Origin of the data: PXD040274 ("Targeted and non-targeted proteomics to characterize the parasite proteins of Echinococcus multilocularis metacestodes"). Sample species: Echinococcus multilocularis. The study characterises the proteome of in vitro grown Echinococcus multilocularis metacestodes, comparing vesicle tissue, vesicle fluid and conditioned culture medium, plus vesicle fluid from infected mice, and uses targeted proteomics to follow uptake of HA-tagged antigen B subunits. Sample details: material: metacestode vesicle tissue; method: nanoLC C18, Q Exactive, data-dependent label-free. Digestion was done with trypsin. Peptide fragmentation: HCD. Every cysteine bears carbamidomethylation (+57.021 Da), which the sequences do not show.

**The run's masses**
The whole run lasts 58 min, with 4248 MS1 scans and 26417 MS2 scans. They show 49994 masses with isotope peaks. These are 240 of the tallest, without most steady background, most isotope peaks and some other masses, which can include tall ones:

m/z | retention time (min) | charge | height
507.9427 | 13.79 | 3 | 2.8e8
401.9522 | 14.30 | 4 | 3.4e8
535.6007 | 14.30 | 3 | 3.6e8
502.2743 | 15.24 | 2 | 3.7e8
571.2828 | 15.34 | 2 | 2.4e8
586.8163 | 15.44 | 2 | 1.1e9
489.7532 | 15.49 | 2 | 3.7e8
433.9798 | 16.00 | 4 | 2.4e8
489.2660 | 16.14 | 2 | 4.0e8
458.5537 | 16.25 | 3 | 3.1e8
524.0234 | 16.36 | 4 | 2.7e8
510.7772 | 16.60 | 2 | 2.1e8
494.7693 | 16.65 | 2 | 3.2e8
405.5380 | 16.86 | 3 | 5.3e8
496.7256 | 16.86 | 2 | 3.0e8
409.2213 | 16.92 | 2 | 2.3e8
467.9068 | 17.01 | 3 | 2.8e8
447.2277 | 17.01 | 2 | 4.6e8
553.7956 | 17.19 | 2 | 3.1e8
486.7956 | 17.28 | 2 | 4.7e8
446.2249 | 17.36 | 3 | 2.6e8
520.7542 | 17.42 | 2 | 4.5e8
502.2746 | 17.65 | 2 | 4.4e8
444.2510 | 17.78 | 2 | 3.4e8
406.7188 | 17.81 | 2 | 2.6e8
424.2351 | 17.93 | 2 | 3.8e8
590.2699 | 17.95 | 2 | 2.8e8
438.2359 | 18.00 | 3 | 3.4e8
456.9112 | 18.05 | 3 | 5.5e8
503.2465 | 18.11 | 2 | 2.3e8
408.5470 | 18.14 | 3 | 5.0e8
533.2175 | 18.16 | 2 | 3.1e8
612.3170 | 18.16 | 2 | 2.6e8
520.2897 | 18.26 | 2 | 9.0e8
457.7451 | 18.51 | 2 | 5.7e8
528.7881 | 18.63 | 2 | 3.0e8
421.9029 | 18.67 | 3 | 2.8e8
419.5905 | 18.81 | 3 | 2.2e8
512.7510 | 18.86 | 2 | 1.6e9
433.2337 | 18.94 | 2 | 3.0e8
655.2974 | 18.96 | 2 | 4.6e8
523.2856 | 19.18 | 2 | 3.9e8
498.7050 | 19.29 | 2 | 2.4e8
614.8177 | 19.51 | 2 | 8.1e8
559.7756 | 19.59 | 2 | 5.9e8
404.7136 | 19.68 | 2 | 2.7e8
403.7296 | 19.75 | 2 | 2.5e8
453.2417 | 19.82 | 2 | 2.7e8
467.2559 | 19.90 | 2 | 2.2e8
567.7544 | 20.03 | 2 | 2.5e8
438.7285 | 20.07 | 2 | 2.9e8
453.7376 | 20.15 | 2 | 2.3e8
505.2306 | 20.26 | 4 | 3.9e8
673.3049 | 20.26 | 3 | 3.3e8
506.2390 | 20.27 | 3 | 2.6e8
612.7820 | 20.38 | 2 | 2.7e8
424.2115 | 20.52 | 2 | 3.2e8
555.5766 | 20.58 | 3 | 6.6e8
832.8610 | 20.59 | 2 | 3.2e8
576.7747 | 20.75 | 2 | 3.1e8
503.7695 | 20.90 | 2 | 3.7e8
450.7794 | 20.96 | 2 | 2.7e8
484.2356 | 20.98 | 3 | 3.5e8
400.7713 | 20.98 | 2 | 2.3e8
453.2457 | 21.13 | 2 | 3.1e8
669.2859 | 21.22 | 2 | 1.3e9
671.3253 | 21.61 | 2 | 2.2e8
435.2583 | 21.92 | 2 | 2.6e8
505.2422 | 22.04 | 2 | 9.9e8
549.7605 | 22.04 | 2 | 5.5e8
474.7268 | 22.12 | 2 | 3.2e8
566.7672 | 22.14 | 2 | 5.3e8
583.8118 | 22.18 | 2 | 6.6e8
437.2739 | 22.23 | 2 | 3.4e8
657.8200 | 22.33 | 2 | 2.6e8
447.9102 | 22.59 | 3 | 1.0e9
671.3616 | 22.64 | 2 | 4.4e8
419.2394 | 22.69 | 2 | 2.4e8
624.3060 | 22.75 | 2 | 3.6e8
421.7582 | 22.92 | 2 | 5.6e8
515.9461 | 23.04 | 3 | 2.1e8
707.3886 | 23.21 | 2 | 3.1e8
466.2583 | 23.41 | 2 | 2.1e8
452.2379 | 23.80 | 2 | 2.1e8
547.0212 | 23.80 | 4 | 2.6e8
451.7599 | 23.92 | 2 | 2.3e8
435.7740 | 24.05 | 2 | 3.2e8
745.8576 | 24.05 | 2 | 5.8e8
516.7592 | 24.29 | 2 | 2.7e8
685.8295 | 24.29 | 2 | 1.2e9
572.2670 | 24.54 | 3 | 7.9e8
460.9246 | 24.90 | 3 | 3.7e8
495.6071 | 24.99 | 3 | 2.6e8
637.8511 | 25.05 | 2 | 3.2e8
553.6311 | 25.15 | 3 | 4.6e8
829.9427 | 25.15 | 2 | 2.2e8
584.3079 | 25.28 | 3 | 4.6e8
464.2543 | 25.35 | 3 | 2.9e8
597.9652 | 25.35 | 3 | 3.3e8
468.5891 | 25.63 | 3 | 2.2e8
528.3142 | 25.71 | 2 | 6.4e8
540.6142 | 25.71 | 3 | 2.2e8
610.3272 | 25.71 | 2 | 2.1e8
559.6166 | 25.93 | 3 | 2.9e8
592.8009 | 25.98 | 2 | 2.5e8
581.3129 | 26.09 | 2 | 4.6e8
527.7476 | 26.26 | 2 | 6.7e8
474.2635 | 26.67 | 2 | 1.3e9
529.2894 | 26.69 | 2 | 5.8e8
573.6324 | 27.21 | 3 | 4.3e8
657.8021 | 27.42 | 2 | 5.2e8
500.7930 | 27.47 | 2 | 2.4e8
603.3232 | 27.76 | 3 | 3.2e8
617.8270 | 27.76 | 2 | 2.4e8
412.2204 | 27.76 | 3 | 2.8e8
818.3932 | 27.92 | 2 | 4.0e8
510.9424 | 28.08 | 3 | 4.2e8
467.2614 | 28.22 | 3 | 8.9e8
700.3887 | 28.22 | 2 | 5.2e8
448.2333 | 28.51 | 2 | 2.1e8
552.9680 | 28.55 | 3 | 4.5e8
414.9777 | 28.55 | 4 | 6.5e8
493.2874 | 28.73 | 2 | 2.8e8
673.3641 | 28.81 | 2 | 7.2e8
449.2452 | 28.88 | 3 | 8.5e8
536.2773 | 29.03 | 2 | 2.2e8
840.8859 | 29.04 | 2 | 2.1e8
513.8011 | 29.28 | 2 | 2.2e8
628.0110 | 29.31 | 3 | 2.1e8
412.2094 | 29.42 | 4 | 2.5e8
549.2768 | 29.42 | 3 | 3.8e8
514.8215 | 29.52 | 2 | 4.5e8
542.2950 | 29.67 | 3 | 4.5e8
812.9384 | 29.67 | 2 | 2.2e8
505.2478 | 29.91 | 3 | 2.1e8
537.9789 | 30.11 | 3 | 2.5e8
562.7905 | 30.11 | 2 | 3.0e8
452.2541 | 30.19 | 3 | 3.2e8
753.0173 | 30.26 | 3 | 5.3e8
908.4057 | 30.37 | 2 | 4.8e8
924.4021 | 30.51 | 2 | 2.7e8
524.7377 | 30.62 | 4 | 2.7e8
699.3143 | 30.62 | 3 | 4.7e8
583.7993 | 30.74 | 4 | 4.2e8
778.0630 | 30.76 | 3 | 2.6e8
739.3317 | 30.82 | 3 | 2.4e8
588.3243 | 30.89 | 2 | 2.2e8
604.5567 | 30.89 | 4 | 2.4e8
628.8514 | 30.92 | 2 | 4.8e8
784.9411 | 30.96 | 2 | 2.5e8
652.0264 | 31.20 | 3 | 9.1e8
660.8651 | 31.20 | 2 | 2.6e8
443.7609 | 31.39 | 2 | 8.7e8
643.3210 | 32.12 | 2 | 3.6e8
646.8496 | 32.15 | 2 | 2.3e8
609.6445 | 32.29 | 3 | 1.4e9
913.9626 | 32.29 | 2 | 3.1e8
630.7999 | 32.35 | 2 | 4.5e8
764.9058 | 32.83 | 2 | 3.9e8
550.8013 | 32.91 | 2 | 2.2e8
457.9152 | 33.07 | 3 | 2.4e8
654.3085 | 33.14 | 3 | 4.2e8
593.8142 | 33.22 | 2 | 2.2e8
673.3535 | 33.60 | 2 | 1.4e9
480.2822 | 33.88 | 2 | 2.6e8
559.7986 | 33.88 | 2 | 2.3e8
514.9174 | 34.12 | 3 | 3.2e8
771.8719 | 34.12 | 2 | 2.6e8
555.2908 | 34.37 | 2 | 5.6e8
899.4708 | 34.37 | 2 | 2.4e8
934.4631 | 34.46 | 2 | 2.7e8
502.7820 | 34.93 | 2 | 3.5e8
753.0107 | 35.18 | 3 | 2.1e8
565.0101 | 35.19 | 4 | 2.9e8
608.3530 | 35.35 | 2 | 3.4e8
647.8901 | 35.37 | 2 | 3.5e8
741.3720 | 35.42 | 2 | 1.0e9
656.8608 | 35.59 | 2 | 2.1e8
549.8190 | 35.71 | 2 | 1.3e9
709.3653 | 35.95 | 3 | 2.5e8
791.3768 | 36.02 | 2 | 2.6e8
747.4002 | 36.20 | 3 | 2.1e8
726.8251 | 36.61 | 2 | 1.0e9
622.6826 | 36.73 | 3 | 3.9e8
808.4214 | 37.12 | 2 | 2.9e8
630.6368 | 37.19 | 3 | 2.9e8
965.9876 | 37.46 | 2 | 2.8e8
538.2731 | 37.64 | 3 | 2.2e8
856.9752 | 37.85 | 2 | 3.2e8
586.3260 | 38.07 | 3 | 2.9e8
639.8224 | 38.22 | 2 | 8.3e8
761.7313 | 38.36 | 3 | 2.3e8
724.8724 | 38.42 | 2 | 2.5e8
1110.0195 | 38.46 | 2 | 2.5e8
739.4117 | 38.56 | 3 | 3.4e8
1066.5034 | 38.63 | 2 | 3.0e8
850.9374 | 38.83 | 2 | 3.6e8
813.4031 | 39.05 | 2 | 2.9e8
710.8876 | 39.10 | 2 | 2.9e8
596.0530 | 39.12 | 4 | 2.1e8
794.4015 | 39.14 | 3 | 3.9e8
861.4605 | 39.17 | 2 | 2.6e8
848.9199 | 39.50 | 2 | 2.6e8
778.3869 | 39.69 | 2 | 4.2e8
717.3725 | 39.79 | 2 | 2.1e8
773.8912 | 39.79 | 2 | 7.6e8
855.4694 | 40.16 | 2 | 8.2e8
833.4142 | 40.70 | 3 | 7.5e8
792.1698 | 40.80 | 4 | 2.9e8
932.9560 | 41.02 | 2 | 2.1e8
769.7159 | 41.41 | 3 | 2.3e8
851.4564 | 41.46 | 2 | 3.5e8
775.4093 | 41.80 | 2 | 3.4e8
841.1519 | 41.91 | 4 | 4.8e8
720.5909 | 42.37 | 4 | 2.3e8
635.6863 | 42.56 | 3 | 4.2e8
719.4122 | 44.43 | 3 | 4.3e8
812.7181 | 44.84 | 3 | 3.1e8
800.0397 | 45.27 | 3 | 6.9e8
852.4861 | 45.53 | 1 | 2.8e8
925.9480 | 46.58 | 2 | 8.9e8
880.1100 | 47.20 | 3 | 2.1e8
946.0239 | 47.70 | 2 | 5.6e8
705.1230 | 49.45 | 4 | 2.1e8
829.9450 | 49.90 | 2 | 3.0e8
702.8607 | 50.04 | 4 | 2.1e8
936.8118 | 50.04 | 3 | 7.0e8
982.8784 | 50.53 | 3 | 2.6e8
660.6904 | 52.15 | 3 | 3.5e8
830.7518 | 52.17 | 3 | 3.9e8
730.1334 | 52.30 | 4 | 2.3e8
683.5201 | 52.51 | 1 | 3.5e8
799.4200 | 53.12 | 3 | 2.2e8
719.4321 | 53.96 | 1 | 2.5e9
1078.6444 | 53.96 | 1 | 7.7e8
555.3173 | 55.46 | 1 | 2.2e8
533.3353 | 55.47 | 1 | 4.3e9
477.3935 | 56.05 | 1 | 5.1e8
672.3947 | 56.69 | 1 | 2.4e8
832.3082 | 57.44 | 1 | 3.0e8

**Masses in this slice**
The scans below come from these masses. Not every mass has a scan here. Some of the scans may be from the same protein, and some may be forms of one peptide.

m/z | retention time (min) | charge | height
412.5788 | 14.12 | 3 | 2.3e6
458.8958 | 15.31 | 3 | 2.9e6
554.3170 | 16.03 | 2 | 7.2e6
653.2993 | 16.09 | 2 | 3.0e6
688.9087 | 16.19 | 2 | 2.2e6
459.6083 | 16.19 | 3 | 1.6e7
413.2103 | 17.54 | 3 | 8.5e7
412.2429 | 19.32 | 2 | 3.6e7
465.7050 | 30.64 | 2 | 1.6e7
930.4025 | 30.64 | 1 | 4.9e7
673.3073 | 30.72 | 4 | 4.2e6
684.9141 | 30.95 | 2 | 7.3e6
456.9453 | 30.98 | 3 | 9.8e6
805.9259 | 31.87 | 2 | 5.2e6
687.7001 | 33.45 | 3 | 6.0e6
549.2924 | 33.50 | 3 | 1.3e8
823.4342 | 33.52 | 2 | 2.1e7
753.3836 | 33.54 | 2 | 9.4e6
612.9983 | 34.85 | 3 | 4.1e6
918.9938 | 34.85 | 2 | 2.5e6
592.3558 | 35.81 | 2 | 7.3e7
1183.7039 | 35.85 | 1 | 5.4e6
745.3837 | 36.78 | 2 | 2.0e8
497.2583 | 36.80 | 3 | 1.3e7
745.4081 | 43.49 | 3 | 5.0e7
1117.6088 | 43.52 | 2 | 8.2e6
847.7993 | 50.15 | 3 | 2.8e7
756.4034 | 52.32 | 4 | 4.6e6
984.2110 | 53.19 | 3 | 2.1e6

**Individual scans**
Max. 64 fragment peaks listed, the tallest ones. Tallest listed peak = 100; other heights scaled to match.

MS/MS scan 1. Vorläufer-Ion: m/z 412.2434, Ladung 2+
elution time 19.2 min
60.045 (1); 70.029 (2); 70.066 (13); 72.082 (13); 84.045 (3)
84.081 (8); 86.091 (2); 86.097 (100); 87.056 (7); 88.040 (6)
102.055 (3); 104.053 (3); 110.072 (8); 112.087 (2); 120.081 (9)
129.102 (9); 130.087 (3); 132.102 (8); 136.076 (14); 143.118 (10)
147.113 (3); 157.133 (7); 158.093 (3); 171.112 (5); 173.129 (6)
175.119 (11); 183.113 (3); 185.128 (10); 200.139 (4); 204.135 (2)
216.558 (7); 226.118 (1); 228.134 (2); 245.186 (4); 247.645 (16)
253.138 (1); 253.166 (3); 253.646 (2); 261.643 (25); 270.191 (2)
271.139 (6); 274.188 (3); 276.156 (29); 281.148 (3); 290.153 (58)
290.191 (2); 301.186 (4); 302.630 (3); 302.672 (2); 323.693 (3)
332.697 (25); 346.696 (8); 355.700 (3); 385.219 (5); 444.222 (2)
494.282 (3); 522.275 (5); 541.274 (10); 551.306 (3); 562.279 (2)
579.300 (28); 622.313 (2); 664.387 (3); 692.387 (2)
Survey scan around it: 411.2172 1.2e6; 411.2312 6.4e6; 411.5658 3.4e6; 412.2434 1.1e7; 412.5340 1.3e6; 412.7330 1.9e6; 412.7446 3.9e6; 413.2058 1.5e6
Possible peptides: {"LRDHGLL": "95%"}
From: Ornithine aminotransferase (EmuJ_001032200, U6I0U1)
What each peak is:
86.097	L/I immonium
88.040	D immonium
110.072	H immonium
112.087	R-NH3 immonium
132.102	y1
143.118	int GL-CO
171.112	int GL
245.186	y2
253.166	b2-NH3
261.643	b4²⁺
270.191	b2
281.148	b5-H2O²⁺
290.153	b5²⁺
346.696	b6²⁺
355.700	y6²⁺
385.219	b3
494.282	a4
522.275	b4
551.306	a5
562.279	b5-NH3
579.300	b5
664.387	a6
692.387	b6

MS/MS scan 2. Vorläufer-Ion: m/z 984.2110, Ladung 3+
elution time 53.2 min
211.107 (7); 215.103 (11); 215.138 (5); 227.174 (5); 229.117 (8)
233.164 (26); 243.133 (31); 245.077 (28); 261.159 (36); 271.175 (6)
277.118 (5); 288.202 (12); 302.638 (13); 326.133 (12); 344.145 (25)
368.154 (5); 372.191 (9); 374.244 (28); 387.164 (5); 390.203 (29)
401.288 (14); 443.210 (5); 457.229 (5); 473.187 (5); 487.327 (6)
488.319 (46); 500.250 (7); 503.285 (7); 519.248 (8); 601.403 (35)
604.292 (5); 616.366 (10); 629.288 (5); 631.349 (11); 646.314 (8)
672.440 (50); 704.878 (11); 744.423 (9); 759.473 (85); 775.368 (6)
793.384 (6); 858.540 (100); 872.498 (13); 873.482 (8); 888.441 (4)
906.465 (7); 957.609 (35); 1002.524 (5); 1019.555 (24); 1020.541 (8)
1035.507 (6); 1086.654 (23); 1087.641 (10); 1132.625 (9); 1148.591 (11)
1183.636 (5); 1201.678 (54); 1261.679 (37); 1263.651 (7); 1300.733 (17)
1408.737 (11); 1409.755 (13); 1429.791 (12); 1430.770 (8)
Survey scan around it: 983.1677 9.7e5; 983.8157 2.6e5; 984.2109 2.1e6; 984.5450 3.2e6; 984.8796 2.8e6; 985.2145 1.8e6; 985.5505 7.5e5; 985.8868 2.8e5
Possible peptides: {"FLLLEQQFLEFLEVDEVVSALSLLR": "99%"}
From: WD repeat containing protein 26 (EmuJ_000465000, A0A068Y2V9)
What each peak is:
211.107	int EV-H2O
215.103	int VD
215.138	int LE-CO
227.174	int LL
229.117	int EV
233.164	a2
243.133	int LE
245.077	int DE
261.159	b2
271.175	y2-NH3
277.118	int EF
288.202	y2
326.133	int EVD-H2O
344.145	int EVD
372.191	int FLE-H2O
374.244	b3
390.203	int FLE
401.288	y3
443.210	int VDEV
457.229	int LEVD
473.187	int EVDE
487.327	b4
488.319	y4
503.285	int LEFL
519.248	int EFLE
601.403	y5
616.366	b5
672.440	y6
744.423	b6
759.473	y7
858.540	y8
957.609	y9
1002.524	b8-NH3
1019.555	b8
1086.654	y10
1132.625	b9
1201.678	y11
1261.679	b10
1300.733	y12
1408.737	b11
1429.791	y13

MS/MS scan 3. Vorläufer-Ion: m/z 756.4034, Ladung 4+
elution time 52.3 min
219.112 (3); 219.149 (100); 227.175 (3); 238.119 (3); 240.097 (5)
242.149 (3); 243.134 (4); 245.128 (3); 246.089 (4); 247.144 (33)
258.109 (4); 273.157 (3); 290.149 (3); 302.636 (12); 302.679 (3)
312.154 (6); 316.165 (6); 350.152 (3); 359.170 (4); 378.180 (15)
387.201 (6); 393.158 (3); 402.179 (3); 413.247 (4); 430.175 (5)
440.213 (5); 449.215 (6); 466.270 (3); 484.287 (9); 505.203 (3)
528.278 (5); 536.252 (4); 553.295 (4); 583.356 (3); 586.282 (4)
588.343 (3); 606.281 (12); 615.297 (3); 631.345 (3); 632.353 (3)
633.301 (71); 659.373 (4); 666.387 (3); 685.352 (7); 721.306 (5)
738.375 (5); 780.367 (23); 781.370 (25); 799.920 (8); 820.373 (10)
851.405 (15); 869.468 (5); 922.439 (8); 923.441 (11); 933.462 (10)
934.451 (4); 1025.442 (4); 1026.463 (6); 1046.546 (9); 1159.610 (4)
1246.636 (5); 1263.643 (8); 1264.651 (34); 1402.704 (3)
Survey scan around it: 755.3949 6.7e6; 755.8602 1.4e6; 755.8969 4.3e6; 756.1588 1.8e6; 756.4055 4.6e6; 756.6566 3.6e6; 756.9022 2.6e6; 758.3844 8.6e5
Possible peptides: {"SPSTAAAVALEQ[Deamidated]LLAPVDQLLIVDHMYR": "65%", "SPSTAAAVALEQLLAPVDQLLIVDHMYR as its M+1 isotope": "25%"}
Deamidation and a 13C precursor both add about 1 Da.
From: WD repeat containing protein 26 (EmuJ_000465000, A0A068Y2V9)
What each peak is for the first candidate:
402.179	y6-NH3²⁺
586.282	b7
606.281	y4
685.352	b8
721.306	y5
738.375	b9-H2O
799.920	y13²⁺
820.373	y6
869.468	b10
933.462	y7
1046.546	y8
1159.610	y9
1402.704	y11

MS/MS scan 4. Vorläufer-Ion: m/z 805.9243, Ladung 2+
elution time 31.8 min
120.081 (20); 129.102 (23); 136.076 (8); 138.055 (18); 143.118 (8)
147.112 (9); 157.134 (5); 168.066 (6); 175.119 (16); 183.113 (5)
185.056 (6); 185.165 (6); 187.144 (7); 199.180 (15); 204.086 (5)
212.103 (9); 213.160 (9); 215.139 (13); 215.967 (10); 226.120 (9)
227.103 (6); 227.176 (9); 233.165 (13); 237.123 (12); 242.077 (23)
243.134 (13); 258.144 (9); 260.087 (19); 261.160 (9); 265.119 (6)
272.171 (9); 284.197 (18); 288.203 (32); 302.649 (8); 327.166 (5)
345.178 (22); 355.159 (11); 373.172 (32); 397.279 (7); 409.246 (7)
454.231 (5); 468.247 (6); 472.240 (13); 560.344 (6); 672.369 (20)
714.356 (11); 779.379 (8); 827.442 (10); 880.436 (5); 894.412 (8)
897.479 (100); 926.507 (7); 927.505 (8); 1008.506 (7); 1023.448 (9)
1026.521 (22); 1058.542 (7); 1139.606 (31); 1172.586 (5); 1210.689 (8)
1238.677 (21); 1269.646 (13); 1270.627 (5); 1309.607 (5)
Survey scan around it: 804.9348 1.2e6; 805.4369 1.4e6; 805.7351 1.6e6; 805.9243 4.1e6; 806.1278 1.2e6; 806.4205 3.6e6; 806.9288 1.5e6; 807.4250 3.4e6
Possible peptides: {"DSGIVLEPQPATDLR": "99%"}
From: WD repeat containing protein 26 (EmuJ_000465000, A0A068Y2V9)
What each peak is:
175.119	y1
185.056	b2-H2O
185.165	int IV-CO
213.160	int IV
215.139	int LE-CO
226.120	int PQ
227.103	int EP
242.077	b3-H2O
243.134	int LE
258.144	int SGI
260.087	b3
288.203	y2
345.178	a4
355.159	b4-H2O
373.172	b4
454.231	b5-H2O
468.247	int LEPQ
472.240	b5
672.369	y6
897.479	y8
1008.506	y9-H2O
1026.521	y9
1139.606	y10
1238.677	y11

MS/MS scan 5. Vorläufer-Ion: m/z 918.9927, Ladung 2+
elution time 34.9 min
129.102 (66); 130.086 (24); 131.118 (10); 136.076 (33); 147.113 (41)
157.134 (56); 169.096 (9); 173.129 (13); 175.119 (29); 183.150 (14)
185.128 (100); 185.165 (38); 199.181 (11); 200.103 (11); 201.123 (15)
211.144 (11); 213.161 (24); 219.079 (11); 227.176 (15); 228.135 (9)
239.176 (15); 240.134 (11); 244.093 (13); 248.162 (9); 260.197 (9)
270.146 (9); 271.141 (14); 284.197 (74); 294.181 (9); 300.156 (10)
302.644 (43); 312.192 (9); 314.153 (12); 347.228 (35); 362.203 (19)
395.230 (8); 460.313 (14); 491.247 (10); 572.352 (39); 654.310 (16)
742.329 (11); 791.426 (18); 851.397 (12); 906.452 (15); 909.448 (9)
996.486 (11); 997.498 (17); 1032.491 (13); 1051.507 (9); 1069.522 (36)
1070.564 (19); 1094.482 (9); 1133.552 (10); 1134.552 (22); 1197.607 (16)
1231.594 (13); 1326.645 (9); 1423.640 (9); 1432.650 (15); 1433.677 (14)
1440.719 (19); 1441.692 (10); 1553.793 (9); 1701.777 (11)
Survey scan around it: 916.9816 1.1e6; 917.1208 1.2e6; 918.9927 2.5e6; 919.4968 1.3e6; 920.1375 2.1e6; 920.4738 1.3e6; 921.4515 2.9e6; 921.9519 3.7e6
Possible peptides: {"AIVINEKYDAMEISLK": "99%"}
From: Ornithine aminotransferase (EmuJ_001032200, U6I0U1)
What each peak is:
129.102	y1-H2O
130.086	y1-NH3
136.076	Y immonium
147.113	y1
157.134	a2
173.129	int IS-CO
185.128	b2
185.165	int IV-CO
201.123	int IS
213.161	int IV
228.135	int IN
244.093	int NE
260.197	y2
284.197	b3
347.228	y3
460.313	y4
791.426	y7
906.452	y8
1051.507	y9-H2O
1069.522	y9
1197.607	y10
1231.594	b11-NH3
1326.645	y11
1440.719	y12
1553.793	y13

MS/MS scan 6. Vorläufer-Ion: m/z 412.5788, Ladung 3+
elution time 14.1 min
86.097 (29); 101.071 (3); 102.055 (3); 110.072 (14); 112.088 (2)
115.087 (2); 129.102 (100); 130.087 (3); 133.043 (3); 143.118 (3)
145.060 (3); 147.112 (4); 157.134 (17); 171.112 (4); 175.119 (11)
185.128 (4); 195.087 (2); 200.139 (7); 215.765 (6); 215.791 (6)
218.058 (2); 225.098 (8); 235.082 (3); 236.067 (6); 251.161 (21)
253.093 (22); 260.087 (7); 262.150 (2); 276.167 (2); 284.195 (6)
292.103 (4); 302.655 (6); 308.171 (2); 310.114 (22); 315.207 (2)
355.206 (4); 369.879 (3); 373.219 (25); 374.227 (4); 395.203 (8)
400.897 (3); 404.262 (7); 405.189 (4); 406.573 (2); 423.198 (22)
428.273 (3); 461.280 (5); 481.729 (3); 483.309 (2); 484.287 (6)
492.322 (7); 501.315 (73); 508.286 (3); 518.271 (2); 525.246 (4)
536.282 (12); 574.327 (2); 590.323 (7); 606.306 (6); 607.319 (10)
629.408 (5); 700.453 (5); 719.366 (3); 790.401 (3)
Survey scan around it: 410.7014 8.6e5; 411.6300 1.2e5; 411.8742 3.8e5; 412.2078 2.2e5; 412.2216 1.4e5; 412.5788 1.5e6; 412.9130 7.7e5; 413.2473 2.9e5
Possible peptides: {"DHGLLAKPTRK": "99%"}
From: Ornithine aminotransferase (EmuJ_001032200, U6I0U1)
What each peak is:
86.097	L/I immonium
110.072	H immonium
112.088	R-NH3 immonium
129.102	y1-H2O
130.087	y1-NH3
143.118	int GL-CO
147.112	y1
171.112	int GL
195.087	int HG
200.139	int AK
225.098	a2
235.082	b2-H2O
251.161	y4²⁺
253.093	b2
284.195	int GLL
292.103	b3-H2O
308.171	int HGL
310.114	b3
315.207	y5²⁺
355.206	int PTR
395.203	a4
404.262	y3
405.189	b4-H2O
406.573	precursor-H2O³⁺
423.198	b4
483.309	y4-H2O
484.287	y4-NH3
492.322	y9²⁺
501.315	y4
508.286	a5
518.271	b5-H2O
536.282	b5
607.319	b6
629.408	y5
700.453	y6
Likely interfering peptide: ALSGDAEEAKSR [z=3] - y1 175.119, b2 185.128, y2 262.150, y4 461.280, y5 590.323, y6 719.366, y7 790.401

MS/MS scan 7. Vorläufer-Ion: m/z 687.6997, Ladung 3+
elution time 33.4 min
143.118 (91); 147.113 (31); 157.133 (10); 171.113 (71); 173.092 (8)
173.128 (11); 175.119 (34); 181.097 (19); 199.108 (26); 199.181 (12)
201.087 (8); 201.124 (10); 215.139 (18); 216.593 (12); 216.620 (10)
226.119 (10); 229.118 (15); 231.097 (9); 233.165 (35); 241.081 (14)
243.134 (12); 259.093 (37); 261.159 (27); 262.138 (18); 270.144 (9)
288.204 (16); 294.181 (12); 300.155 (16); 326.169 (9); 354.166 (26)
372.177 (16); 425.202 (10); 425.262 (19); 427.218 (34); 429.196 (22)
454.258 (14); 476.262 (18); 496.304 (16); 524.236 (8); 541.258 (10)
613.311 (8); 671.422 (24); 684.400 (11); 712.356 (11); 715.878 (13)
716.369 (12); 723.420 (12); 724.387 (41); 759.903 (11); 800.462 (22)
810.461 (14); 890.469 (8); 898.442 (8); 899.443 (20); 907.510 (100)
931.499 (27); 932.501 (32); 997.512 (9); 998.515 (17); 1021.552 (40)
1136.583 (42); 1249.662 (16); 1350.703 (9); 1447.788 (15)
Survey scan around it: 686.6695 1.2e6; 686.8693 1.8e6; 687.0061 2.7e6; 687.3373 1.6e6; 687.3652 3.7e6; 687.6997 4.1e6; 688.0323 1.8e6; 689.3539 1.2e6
Possible peptides: {"AVEELAPTIDNPSNLAHIR as its M+1 isotope": "99%"}
From: WD repeat containing protein 26 (EmuJ_000465000, A0A068Y2V9)
What each peak is:
143.118	a2
171.113	b2
175.119	y1
181.097	int PT-H2O
199.108	int PT
201.124	int VE-CO
215.139	int TI
229.118	int VE
231.097	int EE-CO
241.081	int EE-H2O
243.134	int EL
259.093	int EE
270.144	int APT
288.204	y2
300.155	b3
354.166	int EEL-H2O
372.177	int EEL
425.262	y3
427.218	int PTID
429.196	b4
454.258	y8²⁺
496.304	y4
541.258	int PTIDN
613.311	b6
715.878	y13-NH3²⁺
723.420	y6
724.387	y13²⁺
759.903	y14²⁺
810.461	y7
907.510	y8
1021.552	y9
1136.583	y10
1249.662	y11
1350.703	y12

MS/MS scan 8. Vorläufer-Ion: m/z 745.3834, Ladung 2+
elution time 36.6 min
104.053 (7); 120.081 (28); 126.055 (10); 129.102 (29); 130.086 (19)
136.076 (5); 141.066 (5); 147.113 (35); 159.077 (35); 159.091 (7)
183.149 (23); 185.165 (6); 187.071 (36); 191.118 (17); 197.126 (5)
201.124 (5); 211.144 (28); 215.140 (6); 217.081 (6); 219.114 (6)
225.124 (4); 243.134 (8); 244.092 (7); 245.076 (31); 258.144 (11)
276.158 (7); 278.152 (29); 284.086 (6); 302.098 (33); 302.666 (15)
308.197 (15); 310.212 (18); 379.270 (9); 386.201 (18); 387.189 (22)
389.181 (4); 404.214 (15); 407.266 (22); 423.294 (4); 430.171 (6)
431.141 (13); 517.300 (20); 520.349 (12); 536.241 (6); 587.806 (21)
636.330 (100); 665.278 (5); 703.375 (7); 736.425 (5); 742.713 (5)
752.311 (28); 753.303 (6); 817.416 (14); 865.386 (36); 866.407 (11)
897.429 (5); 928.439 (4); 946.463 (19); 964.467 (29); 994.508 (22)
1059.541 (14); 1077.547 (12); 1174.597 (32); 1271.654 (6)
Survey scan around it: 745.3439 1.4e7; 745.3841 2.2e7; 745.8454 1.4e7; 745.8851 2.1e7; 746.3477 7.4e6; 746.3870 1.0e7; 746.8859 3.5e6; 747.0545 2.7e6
Possible peptides: {"FAPPLVISEEEMK": "99%"}
From: Ornithine aminotransferase (EmuJ_001032200, U6I0U1)
What each peak is:
104.053	M immonium
120.081	F immonium
129.102	y1-H2O
130.086	y1-NH3
147.113	y1
183.149	int PL-CO
191.118	a2
201.124	int IS
211.144	int PL
217.081	int SE
219.114	b2
278.152	y2
308.197	int PPL
310.212	int PLV
389.181	y3-H2O
407.266	int PPLV
423.294	int PLVI
520.349	int PPLVI
536.241	y4
587.806	y10²⁺
636.330	y11²⁺
665.278	y5
752.311	y6
865.386	y7
946.463	y8-H2O
964.467	y8
1059.541	y9-H2O
1077.547	y9
1174.597	y10
1271.654	y11
Likely interfering peptide: DADELENWIQEK [z=2] - b2 187.071, b3 302.098, y3 404.214, b4 431.141, y4 517.300, y5 703.375, y6 817.416

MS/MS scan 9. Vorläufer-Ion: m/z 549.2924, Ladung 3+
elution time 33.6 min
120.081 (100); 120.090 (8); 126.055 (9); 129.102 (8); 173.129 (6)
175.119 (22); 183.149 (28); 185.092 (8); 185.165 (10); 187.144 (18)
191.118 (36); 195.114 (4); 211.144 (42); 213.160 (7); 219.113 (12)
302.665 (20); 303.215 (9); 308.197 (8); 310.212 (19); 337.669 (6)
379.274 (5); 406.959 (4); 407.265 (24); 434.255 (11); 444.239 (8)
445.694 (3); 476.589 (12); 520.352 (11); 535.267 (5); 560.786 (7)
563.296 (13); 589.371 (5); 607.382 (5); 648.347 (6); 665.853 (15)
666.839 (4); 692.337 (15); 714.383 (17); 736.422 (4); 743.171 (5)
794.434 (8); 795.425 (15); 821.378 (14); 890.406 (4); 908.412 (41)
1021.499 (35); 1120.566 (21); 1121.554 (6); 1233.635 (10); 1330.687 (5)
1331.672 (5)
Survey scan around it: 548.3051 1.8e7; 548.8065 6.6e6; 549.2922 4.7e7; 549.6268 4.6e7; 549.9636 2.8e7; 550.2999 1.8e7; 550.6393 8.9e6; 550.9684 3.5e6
Relative to scan 8, this peptide measures about 156.10 Da heavier. The peaks in common include scan 8's b2. Shifted by that mass: that scan's y1 to 303.215 (y2 here), y2 to 434.255 (y3 here), y4 to 692.337 (y5 here), y5 to 821.378 (y6 here), y6 to 908.412 (y7 here).
Possible peptides: {"FAPPLVISEEEMKR": "99%"}
From: Ornithine aminotransferase (EmuJ_001032200, U6I0U1)
What each peak is:
120.081	F immonium
175.119	y1
183.149	int PL-CO
185.165	int LV-CO
191.118	a2
195.114	int PP
211.144	int PL
213.160	int LV
219.113	b2
303.215	y2
308.197	int PPL
310.212	int PLV
337.669	y5-H2O²⁺
407.265	int PPLV
434.255	y3
444.239	y11³⁺
476.589	y12³⁺
520.352	int PPLVI
560.786	y9²⁺
563.296	y4
607.382	int PPLVIS
665.853	y11²⁺
692.337	y5
714.383	y12²⁺
821.378	y6
890.406	y7-H2O
908.412	y7
1021.499	y8
1120.566	y9
1233.635	y10
1330.687	y11

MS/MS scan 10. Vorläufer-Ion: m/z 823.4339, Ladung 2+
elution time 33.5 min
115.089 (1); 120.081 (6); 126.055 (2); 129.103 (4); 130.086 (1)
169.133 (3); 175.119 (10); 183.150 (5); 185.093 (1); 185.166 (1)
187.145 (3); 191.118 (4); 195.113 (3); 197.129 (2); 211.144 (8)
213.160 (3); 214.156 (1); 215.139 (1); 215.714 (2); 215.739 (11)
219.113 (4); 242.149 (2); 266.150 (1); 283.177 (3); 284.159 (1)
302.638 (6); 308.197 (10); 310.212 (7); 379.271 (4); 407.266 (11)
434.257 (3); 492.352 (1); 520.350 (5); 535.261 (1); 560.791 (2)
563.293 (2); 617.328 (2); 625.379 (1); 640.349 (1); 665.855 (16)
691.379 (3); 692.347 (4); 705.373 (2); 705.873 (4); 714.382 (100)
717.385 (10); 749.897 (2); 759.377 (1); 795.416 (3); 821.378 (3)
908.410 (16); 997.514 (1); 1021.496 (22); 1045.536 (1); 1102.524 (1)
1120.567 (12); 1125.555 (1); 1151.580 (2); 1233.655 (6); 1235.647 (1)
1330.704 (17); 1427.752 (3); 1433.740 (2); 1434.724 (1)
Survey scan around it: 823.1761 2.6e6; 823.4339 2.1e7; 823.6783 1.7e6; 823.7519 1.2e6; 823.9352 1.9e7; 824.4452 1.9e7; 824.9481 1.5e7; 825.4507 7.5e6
The same neutral mass as scan 9, in a different charge state and at about the same time. Shared peaks include scan 9's y7, y8, y9, y9²⁺, y10, y11, y11²⁺ and y12²⁺.
Possible peptides: {"FAPPLVISEEEMKR": "99%"}
From: Ornithine aminotransferase (EmuJ_001032200, U6I0U1)
What each peak is:
120.081	F immonium
175.119	y1
183.150	int PL-CO
185.166	int LV-CO
191.118	a2
195.113	int PP
211.144	int PL
213.160	int LV
219.113	b2
266.150	int APP
308.197	int PPL
310.212	int PLV
407.266	int PPLV
434.257	y3
520.350	int PPLVI
560.791	y9²⁺
563.293	y4
617.328	y10²⁺
625.379	b6
665.855	y11²⁺
692.347	y5
705.373	y12-H2O²⁺
705.873	y12-NH3²⁺
714.382	y12²⁺
749.897	y13²⁺
821.378	y6
908.410	y7
1021.496	y8
1120.567	y9
1233.655	y10
1330.704	y11
1427.752	y12

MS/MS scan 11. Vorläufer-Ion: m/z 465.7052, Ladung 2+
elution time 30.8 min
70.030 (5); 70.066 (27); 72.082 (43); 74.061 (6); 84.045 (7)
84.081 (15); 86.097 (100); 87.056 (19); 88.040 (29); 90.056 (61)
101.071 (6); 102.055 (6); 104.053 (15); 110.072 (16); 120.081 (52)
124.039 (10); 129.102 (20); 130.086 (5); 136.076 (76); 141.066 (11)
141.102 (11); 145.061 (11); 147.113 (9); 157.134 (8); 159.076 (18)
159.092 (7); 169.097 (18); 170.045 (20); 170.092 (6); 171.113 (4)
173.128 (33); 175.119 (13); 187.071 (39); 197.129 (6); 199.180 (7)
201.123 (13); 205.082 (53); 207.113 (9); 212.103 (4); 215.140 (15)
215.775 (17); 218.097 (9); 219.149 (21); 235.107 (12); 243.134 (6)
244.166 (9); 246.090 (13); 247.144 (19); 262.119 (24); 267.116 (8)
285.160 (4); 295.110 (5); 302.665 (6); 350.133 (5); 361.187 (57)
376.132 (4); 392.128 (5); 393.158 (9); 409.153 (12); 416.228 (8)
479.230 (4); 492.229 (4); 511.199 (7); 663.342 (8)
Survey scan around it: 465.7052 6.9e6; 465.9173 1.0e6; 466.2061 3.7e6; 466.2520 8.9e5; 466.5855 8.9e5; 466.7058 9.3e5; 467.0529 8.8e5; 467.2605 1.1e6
Possible peptides: {"VFNMYADA": "99%"}
From: Ornithine aminotransferase (EmuJ_001032200, U6I0U1)
What each peak is:
72.082	V immonium
87.056	N immonium
88.040	D immonium
90.056	y1
104.053	M immonium
120.081	F immonium
136.076	Y immonium
187.071	y2-H2O
205.082	y2
219.149	a2
247.144	b2
350.133	int YAD
361.187	b3
393.158	int FNM
409.153	int NMY
492.229	b4

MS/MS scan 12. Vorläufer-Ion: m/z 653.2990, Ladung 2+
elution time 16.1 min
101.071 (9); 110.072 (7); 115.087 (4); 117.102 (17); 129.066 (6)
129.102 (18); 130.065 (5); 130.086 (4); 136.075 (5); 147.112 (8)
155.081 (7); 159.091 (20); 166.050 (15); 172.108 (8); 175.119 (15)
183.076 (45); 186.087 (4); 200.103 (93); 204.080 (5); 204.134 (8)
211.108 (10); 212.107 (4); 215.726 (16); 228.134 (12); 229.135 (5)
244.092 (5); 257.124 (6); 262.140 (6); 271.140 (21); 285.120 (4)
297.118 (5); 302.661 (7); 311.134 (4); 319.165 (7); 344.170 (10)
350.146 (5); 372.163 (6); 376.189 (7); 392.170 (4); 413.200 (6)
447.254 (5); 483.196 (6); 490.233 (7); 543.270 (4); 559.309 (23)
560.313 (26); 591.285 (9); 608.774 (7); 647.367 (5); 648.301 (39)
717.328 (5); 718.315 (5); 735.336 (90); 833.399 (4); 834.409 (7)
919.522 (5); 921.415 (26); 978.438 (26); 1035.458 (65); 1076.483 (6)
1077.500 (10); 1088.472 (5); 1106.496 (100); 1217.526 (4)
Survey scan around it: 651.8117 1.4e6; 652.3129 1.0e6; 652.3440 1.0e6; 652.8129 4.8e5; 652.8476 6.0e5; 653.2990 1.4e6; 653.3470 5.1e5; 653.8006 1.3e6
Possible peptides: {"AQAGGWSGTNGGSR": "99%"}
From: WD repeat containing protein 26 (EmuJ_000465000, A0A068Y2V9)
What each peak is:
101.071	Q immonium
129.066	int AG
159.091	W immonium
172.108	a2
175.119	y1
183.076	b2-NH3
186.087	int AGG
200.103	b2
257.124	int QAG
271.140	b3
311.134	b4-NH3
372.163	int AGGW
376.189	y4
490.233	y5
591.285	y6
608.774	y13-H2O²⁺
648.301	y7
717.328	y8-H2O
718.315	y8-NH3
735.336	y8
921.415	y9
978.438	y10
1035.458	y11
1106.496	y12
1217.526	y13-NH3

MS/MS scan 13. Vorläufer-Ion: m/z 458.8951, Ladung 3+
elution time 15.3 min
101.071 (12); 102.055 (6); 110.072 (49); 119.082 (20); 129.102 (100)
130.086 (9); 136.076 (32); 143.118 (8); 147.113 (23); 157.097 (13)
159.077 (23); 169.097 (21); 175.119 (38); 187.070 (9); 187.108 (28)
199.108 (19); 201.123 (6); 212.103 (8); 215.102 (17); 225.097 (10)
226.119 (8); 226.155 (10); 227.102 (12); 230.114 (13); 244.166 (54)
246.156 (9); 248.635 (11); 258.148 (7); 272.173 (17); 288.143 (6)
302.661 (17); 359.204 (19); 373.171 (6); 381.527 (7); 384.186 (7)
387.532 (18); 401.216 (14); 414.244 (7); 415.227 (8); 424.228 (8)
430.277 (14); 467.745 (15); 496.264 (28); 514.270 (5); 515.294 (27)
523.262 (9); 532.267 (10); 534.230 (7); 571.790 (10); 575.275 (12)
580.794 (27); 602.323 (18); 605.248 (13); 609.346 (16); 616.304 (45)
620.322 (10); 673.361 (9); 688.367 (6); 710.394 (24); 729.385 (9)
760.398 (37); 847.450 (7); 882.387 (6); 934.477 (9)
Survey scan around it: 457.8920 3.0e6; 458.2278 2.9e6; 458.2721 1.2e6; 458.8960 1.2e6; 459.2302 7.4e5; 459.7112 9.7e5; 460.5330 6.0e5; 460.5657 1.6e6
Possible peptides: {"VDPESHTIHSPR": "99%"}
From: WD repeat containing protein 26 (EmuJ_000465000, A0A068Y2V9)
What each peak is:
102.055	E immonium
110.072	H immonium
175.119	y1
187.108	a2
215.102	b2
248.635	y4²⁺
272.173	y2
359.204	y3
387.532	y10³⁺
415.227	y7-H2O²⁺
424.228	y7²⁺
467.745	y8²⁺
496.264	y4
523.262	y9-H2O²⁺
532.267	y9²⁺
571.790	y10-H2O²⁺
580.794	y10²⁺
609.346	y5
710.394	y6
847.450	y7
934.477	y8

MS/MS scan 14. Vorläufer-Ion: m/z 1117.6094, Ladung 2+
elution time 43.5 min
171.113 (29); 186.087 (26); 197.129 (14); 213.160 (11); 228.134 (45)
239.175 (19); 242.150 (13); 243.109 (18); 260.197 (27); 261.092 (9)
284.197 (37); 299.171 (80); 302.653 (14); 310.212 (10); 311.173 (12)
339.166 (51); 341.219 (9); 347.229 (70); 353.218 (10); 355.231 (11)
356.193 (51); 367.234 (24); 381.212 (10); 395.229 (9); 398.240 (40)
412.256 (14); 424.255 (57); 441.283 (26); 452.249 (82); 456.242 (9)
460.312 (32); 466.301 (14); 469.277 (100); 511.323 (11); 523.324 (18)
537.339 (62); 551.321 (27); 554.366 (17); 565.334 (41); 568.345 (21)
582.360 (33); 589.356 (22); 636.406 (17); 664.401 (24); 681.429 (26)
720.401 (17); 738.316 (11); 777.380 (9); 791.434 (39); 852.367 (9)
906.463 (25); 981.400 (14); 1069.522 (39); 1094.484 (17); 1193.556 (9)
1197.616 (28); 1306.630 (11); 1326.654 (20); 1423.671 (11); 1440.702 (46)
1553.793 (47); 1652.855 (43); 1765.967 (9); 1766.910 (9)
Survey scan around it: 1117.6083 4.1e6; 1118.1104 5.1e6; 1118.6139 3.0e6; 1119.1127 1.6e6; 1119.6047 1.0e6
Relative to scan 5, the neutral mass is about 397.23 Da heavier. The peaks in common include that scan's y4, y7, y8, y9, y10, y11, y12 and y13. Moved by the same mass: that scan's b2 to 582.360 (b6 here), b3 to 681.429 (b7 here).
Possible peptides: {"GLLNAIVINEKYDAMEISLK": "99%"}
From: Ornithine aminotransferase (EmuJ_001032200, U6I0U1)
What each peak is:
171.113	b2
186.087	int NA
213.160	int IV
228.134	int LN
260.197	y2
261.092	int ME
284.197	b3
299.171	int LNA
341.219	int LLN
347.229	y3
381.212	b4-NH3
398.240	b4
412.256	int LLNA
441.283	a5
452.249	b5-NH3
456.242	int VINE
460.312	y4
469.277	b5
554.366	a6
565.334	b6-NH3
582.360	b6
589.356	y5
664.401	b7-NH3
681.429	b7
720.401	y6
791.434	y7
906.463	y8
1069.522	y9
1197.616	y10
1326.654	y11
1423.671	y12-NH3
1440.702	y12
1553.793	y13
1652.855	y14

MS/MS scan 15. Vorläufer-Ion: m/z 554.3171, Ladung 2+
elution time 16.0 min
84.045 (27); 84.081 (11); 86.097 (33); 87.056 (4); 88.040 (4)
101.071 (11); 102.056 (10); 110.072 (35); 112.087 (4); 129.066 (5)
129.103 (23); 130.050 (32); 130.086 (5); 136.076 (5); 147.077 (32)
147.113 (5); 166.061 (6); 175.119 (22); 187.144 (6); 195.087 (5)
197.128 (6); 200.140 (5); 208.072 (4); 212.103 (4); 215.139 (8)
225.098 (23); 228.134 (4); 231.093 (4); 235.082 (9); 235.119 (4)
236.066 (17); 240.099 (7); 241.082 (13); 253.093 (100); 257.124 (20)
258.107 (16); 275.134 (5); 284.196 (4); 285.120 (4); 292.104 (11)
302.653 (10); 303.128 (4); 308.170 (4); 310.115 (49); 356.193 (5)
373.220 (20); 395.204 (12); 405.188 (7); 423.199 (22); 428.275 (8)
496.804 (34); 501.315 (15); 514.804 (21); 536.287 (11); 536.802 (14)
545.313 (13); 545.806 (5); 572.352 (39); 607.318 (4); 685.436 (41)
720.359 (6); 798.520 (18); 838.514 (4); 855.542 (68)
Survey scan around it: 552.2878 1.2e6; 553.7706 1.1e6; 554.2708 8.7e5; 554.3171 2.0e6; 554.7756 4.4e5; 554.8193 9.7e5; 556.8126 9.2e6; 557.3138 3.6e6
Relative to scan 6, the neutral mass is about 128.09 Da lighter. The peaks in common include scan 6's b2, b3, b4, b5 and b6. Moved by the same mass, divided by the ion's charge: that scan's y4 to 373.220 (y3 here), y5 to 501.315 (y4 here), y6 to 572.352 (y5 here), y9²⁺ to 428.275 (y8²⁺ here).
Possible peptides: {"DHGLLAKPTR": "99%"}
From: Ornithine aminotransferase (EmuJ_001032200, U6I0U1)
What each peak is:
84.081	K-NH3 immonium
86.097	L/I immonium
88.040	a1
110.072	H immonium
112.087	R-NH3 immonium
175.119	y1
195.087	int HG
200.140	int AK
225.098	a2
235.082	b2-H2O
253.093	b2
284.196	int GLL
292.104	b3-H2O
308.170	int HGL
310.115	b3
356.193	y3-NH3
373.220	y3
395.204	a4
405.188	b4-H2O
423.199	b4
428.275	y8²⁺
496.804	y9²⁺
501.315	y4
536.287	b5
545.313	precursor-H2O²⁺
545.806	precursor-NH3²⁺
572.352	y5
607.318	b6
685.436	y6
798.520	y7
838.514	y8-NH3
855.542	y8

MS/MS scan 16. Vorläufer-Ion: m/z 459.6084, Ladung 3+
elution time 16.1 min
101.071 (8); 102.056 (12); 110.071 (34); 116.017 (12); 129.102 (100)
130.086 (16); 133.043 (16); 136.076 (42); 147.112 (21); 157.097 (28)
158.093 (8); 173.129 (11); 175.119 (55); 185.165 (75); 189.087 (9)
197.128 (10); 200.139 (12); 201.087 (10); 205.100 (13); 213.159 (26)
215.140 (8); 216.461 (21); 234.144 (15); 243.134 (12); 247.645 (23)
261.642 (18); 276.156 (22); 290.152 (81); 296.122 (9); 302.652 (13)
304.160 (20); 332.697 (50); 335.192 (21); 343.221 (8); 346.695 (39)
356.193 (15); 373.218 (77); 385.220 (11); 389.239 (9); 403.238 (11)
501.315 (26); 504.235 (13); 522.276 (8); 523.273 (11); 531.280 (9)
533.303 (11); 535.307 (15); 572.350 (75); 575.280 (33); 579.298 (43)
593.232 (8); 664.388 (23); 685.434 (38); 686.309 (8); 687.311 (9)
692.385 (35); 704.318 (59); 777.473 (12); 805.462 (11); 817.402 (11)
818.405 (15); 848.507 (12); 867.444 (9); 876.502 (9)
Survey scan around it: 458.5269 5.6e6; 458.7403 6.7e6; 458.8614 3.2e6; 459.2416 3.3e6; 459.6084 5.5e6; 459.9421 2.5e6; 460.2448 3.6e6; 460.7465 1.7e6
Relative to scan 15, the neutral mass is about 269.18 Da heavier. Shared peaks include scan 15's y1, y3, y4, y5 and y6. Shifted by that mass: scan 15's b2 to 522.276 (b4 here), b3 to 579.298 (b5 here), b4 to 692.385 (b6 here), b5 to 805.462 (b7 here), b6 to 876.502 (b8 here).
Possible peptides: {"LRDHGLLAKPTR": "99%"}
From: Ornithine aminotransferase (EmuJ_001032200, U6I0U1)
What each peak is:
110.071	H immonium
158.093	y1-NH3
175.119	y1
200.139	int AK
261.642	b4²⁺
290.152	b5²⁺
343.221	y6²⁺
346.695	b6²⁺
356.193	y3-NH3
373.218	y3
385.220	b3
403.238	b7²⁺
501.315	y4
522.276	b4
572.350	y5
579.298	b5
664.388	a6
685.434	y6
692.385	b6
777.473	a7
805.462	b7
848.507	a8
876.502	b8

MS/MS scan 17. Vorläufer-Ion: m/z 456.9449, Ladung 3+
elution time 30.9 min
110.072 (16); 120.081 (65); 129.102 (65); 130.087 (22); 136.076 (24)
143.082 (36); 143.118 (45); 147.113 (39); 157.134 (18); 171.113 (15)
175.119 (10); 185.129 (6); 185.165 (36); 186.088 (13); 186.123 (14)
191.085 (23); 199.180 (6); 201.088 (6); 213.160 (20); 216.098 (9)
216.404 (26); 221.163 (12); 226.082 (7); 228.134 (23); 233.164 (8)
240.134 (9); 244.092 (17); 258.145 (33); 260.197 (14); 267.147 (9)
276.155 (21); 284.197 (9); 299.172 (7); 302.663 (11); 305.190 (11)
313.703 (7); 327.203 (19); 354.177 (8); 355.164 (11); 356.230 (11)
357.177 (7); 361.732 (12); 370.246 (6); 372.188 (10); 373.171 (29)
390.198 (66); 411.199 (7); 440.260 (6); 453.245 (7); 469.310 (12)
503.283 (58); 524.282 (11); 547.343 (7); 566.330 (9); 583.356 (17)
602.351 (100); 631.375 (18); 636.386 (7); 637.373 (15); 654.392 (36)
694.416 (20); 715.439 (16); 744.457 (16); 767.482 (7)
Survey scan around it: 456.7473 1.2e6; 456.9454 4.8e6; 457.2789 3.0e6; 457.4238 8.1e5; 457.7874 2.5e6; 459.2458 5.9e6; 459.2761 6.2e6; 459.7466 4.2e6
Possible peptides: {"GKGLLNAIVINEK": "99%"}
From: Ornithine aminotransferase (EmuJ_001032200, U6I0U1)
What each peak is:
129.102	y1-H2O
130.087	y1-NH3
143.118	int GL-CO
147.113	y1
157.134	int AI-CO
171.113	int GL
185.129	int AI
185.165	int IV-CO
186.088	int NA
186.123	b2
213.160	int IV
216.098	int NE-CO
226.082	int NE-H2O
228.134	int LN
244.092	int NE
258.145	y2-H2O
276.155	y2
284.197	int GLL
299.172	int LNA
327.203	int VIN
356.230	b4
357.177	int INE
372.188	y3-H2O
373.171	y3-NH3
390.198	y3
469.310	b5
503.283	y4
547.343	b11²⁺
566.330	b6-NH3
583.356	b6
602.351	y5
636.386	b7-H2O
654.392	b7
715.439	y6
767.482	b8

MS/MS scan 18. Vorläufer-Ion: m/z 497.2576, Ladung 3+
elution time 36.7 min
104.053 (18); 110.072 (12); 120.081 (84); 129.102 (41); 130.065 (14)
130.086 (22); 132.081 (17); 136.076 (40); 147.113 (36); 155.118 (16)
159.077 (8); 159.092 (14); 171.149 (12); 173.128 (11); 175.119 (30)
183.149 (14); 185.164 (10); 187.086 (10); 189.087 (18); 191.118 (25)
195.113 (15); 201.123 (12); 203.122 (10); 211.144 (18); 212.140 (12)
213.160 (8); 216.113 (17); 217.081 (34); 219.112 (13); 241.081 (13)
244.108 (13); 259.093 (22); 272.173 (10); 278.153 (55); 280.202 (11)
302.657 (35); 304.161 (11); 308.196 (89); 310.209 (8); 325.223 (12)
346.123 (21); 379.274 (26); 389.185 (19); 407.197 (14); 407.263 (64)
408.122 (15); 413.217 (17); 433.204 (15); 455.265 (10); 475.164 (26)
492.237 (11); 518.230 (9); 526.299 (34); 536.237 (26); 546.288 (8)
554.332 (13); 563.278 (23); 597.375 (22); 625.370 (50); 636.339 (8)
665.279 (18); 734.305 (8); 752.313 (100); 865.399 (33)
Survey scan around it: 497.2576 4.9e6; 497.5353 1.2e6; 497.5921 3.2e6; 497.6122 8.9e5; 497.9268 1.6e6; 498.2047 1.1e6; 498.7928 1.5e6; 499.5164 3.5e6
The same neutral mass as scan 8, in a different charge state and at about the same time. The peaks in common include that scan's b2, y1, y2, y4, y5, y6 and y7.
Possible peptides: {"FAPPLVISEEEMK": "99%"}
From: Ornithine aminotransferase (EmuJ_001032200, U6I0U1)
What each peak is:
104.053	M immonium
120.081	F immonium
129.102	y1-H2O
130.086	y1-NH3
147.113	y1
173.128	int IS-CO
183.149	int PL-CO
185.164	int LV-CO
189.087	int SE-CO
191.118	a2
195.113	int PP
201.123	int IS
211.144	int PL
213.160	int LV
217.081	int SE
219.112	b2
241.081	int EE-H2O
259.093	int EE
278.153	y2
308.196	int PPL
346.123	int SEE
389.185	y3-H2O
407.197	y3
407.263	int PPLV
413.217	b4
433.204	y7²⁺
475.164	int SEEE
518.230	y4-H2O
526.299	b5
536.237	y4
597.375	a6
625.370	b6
665.279	y5
734.305	y6-H2O
752.313	y6
865.399	y7

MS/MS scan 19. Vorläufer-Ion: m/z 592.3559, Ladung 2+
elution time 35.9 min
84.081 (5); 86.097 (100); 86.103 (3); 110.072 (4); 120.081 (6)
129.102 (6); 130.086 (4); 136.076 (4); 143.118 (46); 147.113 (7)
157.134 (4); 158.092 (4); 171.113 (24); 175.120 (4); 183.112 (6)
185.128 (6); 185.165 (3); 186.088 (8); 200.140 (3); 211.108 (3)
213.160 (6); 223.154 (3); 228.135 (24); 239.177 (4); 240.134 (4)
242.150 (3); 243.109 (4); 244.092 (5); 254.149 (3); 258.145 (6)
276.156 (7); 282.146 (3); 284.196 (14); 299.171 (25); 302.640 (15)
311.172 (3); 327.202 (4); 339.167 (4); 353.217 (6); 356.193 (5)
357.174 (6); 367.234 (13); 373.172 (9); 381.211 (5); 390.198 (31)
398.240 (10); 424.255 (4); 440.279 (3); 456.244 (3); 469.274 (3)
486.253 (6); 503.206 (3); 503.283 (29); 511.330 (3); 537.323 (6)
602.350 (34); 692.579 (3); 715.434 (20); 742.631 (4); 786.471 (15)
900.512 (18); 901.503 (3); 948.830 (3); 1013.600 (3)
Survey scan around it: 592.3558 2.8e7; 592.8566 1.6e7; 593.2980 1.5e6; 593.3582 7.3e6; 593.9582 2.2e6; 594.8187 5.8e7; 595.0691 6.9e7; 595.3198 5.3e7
Against scan 17, this peptide measures about 185.12 Da lighter. Recurring here: that scan's y1, y2, y3, y4, y5 and y6. Moved by the same mass: that scan's b4 to 171.113 (b2 here), b5 to 284.196 (b3 here), b6 to 398.240 (b4 here), b7 to 469.274 (b5 here).
Possible peptides: {"GLLNAIVINEK": "99%"}
From: Ornithine aminotransferase (EmuJ_001032200, U6I0U1)
What each peak is:
84.081	K-NH3 immonium
86.097	L/I immonium
129.102	y1-H2O
130.086	y1-NH3
143.118	a2
147.113	y1
157.134	int AI-CO
158.092	int NA-CO
171.113	b2
185.128	int AI
185.165	int IV-CO
186.088	int NA
200.140	int LN-CO
213.160	int IV
228.135	int LN
244.092	int NE
258.145	y2-H2O
276.156	y2
284.196	b3
299.171	int LNA
327.202	int VIN
339.167	int INE-H2O
357.174	int INE
373.172	y3-NH3
381.211	b4-NH3
390.198	y3
398.240	b4
456.244	int VINE
469.274	b5
486.253	y4-NH3
503.283	y4
602.350	y5
715.434	y6
786.471	y7
900.512	y8
1013.600	y9

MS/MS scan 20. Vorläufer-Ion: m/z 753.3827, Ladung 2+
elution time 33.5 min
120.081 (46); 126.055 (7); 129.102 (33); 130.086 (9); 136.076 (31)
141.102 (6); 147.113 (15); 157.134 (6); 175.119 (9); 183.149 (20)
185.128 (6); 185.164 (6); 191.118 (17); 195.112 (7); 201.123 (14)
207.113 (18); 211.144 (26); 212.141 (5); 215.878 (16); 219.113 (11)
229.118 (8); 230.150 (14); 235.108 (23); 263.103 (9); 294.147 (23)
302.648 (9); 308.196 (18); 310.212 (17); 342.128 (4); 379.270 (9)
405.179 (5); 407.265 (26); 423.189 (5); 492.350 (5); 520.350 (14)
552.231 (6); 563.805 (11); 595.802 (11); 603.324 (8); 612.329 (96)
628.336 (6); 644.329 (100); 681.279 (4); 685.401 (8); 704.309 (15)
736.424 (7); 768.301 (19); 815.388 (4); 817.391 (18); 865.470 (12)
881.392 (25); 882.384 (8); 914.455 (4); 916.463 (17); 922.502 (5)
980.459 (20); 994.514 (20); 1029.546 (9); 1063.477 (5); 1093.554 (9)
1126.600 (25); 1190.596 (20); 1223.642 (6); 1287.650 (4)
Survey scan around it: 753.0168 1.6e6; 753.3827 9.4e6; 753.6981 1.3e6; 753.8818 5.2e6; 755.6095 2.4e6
Compared with scan 8, this peptide measures about 16.00 Da heavier. Shared peaks include that scan's b2 and y1. Moved by the same mass: that scan's y2 to 294.147, y4 to 552.231, y5 to 681.279, y6 to 768.301, y7 to 881.392.
Possible peptides: {"FAPPLVISEEEM[Oxidation]K": "99%"}
From: Ornithine aminotransferase (EmuJ_001032200, U6I0U1)
What each peak is:
120.081	F immonium
129.102	y1-H2O
130.086	y1-NH3
147.113	y1
191.118	a2
219.113	b2
230.150	y2-CH4SO
294.147	y2
308.196	int PPL
310.212	int PLV
405.179	y3-H2O
407.265	int PPLV
423.189	y3
520.350	int PPLVI
552.231	y4
563.805	y10-CH4SO²⁺
595.802	y10²⁺
612.329	y11-CH4SO²⁺
644.329	y11²⁺
681.279	y5
704.309	y6-CH4SO
768.301	y6
817.391	y7-CH4SO
881.392	y7
916.463	y8-CH4SO
980.459	y8
1029.546	y9-CH4SO
1093.554	y9
1126.600	y10-CH4SO
1190.596	y10
1287.650	y11

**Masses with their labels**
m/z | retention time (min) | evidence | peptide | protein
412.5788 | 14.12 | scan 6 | DHGLLAKPTRK | Ornithine aminotransferase (U6I0U1)
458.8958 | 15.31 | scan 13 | VDPESHTIHSPR | WD repeat containing protein 26 (A0A068Y2V9)
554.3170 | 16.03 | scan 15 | DHGLLAKPTR | Ornithine aminotransferase (U6I0U1)
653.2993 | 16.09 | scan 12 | AQAGGWSGTNGGSR | WD repeat containing protein 26 (A0A068Y2V9)
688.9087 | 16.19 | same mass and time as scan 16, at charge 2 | LRDHGLLAKPTR | Ornithine aminotransferase (U6I0U1)
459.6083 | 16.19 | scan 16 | LRDHGLLAKPTR | Ornithine aminotransferase (U6I0U1)
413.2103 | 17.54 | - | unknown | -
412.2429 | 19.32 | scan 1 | LRDHGLL | Ornithine aminotransferase (U6I0U1)
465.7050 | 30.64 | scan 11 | VFNMYADA | Ornithine aminotransferase (U6I0U1)
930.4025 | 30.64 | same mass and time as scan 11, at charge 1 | VFNMYADA | Ornithine aminotransferase (U6I0U1)
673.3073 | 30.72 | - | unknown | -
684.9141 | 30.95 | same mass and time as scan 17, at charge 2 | GKGLLNAIVINEK | Ornithine aminotransferase (U6I0U1)
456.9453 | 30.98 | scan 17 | GKGLLNAIVINEK | Ornithine aminotransferase (U6I0U1)
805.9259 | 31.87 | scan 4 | DSGIVLEPQPATDLR | WD repeat containing protein 26 (A0A068Y2V9)
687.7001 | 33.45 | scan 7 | AVEELAPTIDNPSNLAHIR as its M+1 isotope | WD repeat containing protein 26 (A0A068Y2V9)
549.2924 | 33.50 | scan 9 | FAPPLVISEEEMKR | Ornithine aminotransferase (U6I0U1)
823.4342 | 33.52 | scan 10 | FAPPLVISEEEMKR | Ornithine aminotransferase (U6I0U1)
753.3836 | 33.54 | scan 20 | FAPPLVISEEEM[Oxidation]K | Ornithine aminotransferase (U6I0U1)
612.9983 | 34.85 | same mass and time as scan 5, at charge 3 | AIVINEKYDAMEISLK | Ornithine aminotransferase (U6I0U1)
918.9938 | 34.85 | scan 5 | AIVINEKYDAMEISLK | Ornithine aminotransferase (U6I0U1)
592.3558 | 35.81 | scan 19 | GLLNAIVINEK | Ornithine aminotransferase (U6I0U1)
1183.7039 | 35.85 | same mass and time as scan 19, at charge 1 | GLLNAIVINEK | Ornithine aminotransferase (U6I0U1)
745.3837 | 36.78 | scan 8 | FAPPLVISEEEMK | Ornithine aminotransferase (U6I0U1)
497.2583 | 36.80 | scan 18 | FAPPLVISEEEMK | Ornithine aminotransferase (U6I0U1)
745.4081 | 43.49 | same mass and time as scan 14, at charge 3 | GLLNAIVINEKYDAMEISLK | Ornithine aminotransferase (U6I0U1)
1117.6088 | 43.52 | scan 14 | GLLNAIVINEKYDAMEISLK | Ornithine aminotransferase (U6I0U1)
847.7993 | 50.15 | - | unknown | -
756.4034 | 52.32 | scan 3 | SPSTAAAVALEQ[Deamidated]LLAPVDQLLIVDHMYR (uncertain) | WD repeat containing protein 26 (A0A068Y2V9)
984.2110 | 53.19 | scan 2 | FLLLEQQFLEFLEVDEVVSALSLLR | WD repeat containing protein 26 (A0A068Y2V9)

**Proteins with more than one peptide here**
- Scans 1, 5, 6, 8, 9, 10, 11, 14, 15, 16, 17, 18, 19 and 20: 11 peptides of Ornithine aminotransferase (EmuJ_001032200, U6I0U1). These scans cover residues 345-379, 384-397 and 405-412 of its 412 residues.
- Scans 2, 3, 4, 7, 12 and 13: 6 peptides of WD repeat containing protein 26 (EmuJ_000465000, A0A068Y2V9). These scans cover residues 62-76, 90-133, 163-176, 283-294 and 431-458 of its 896 residues.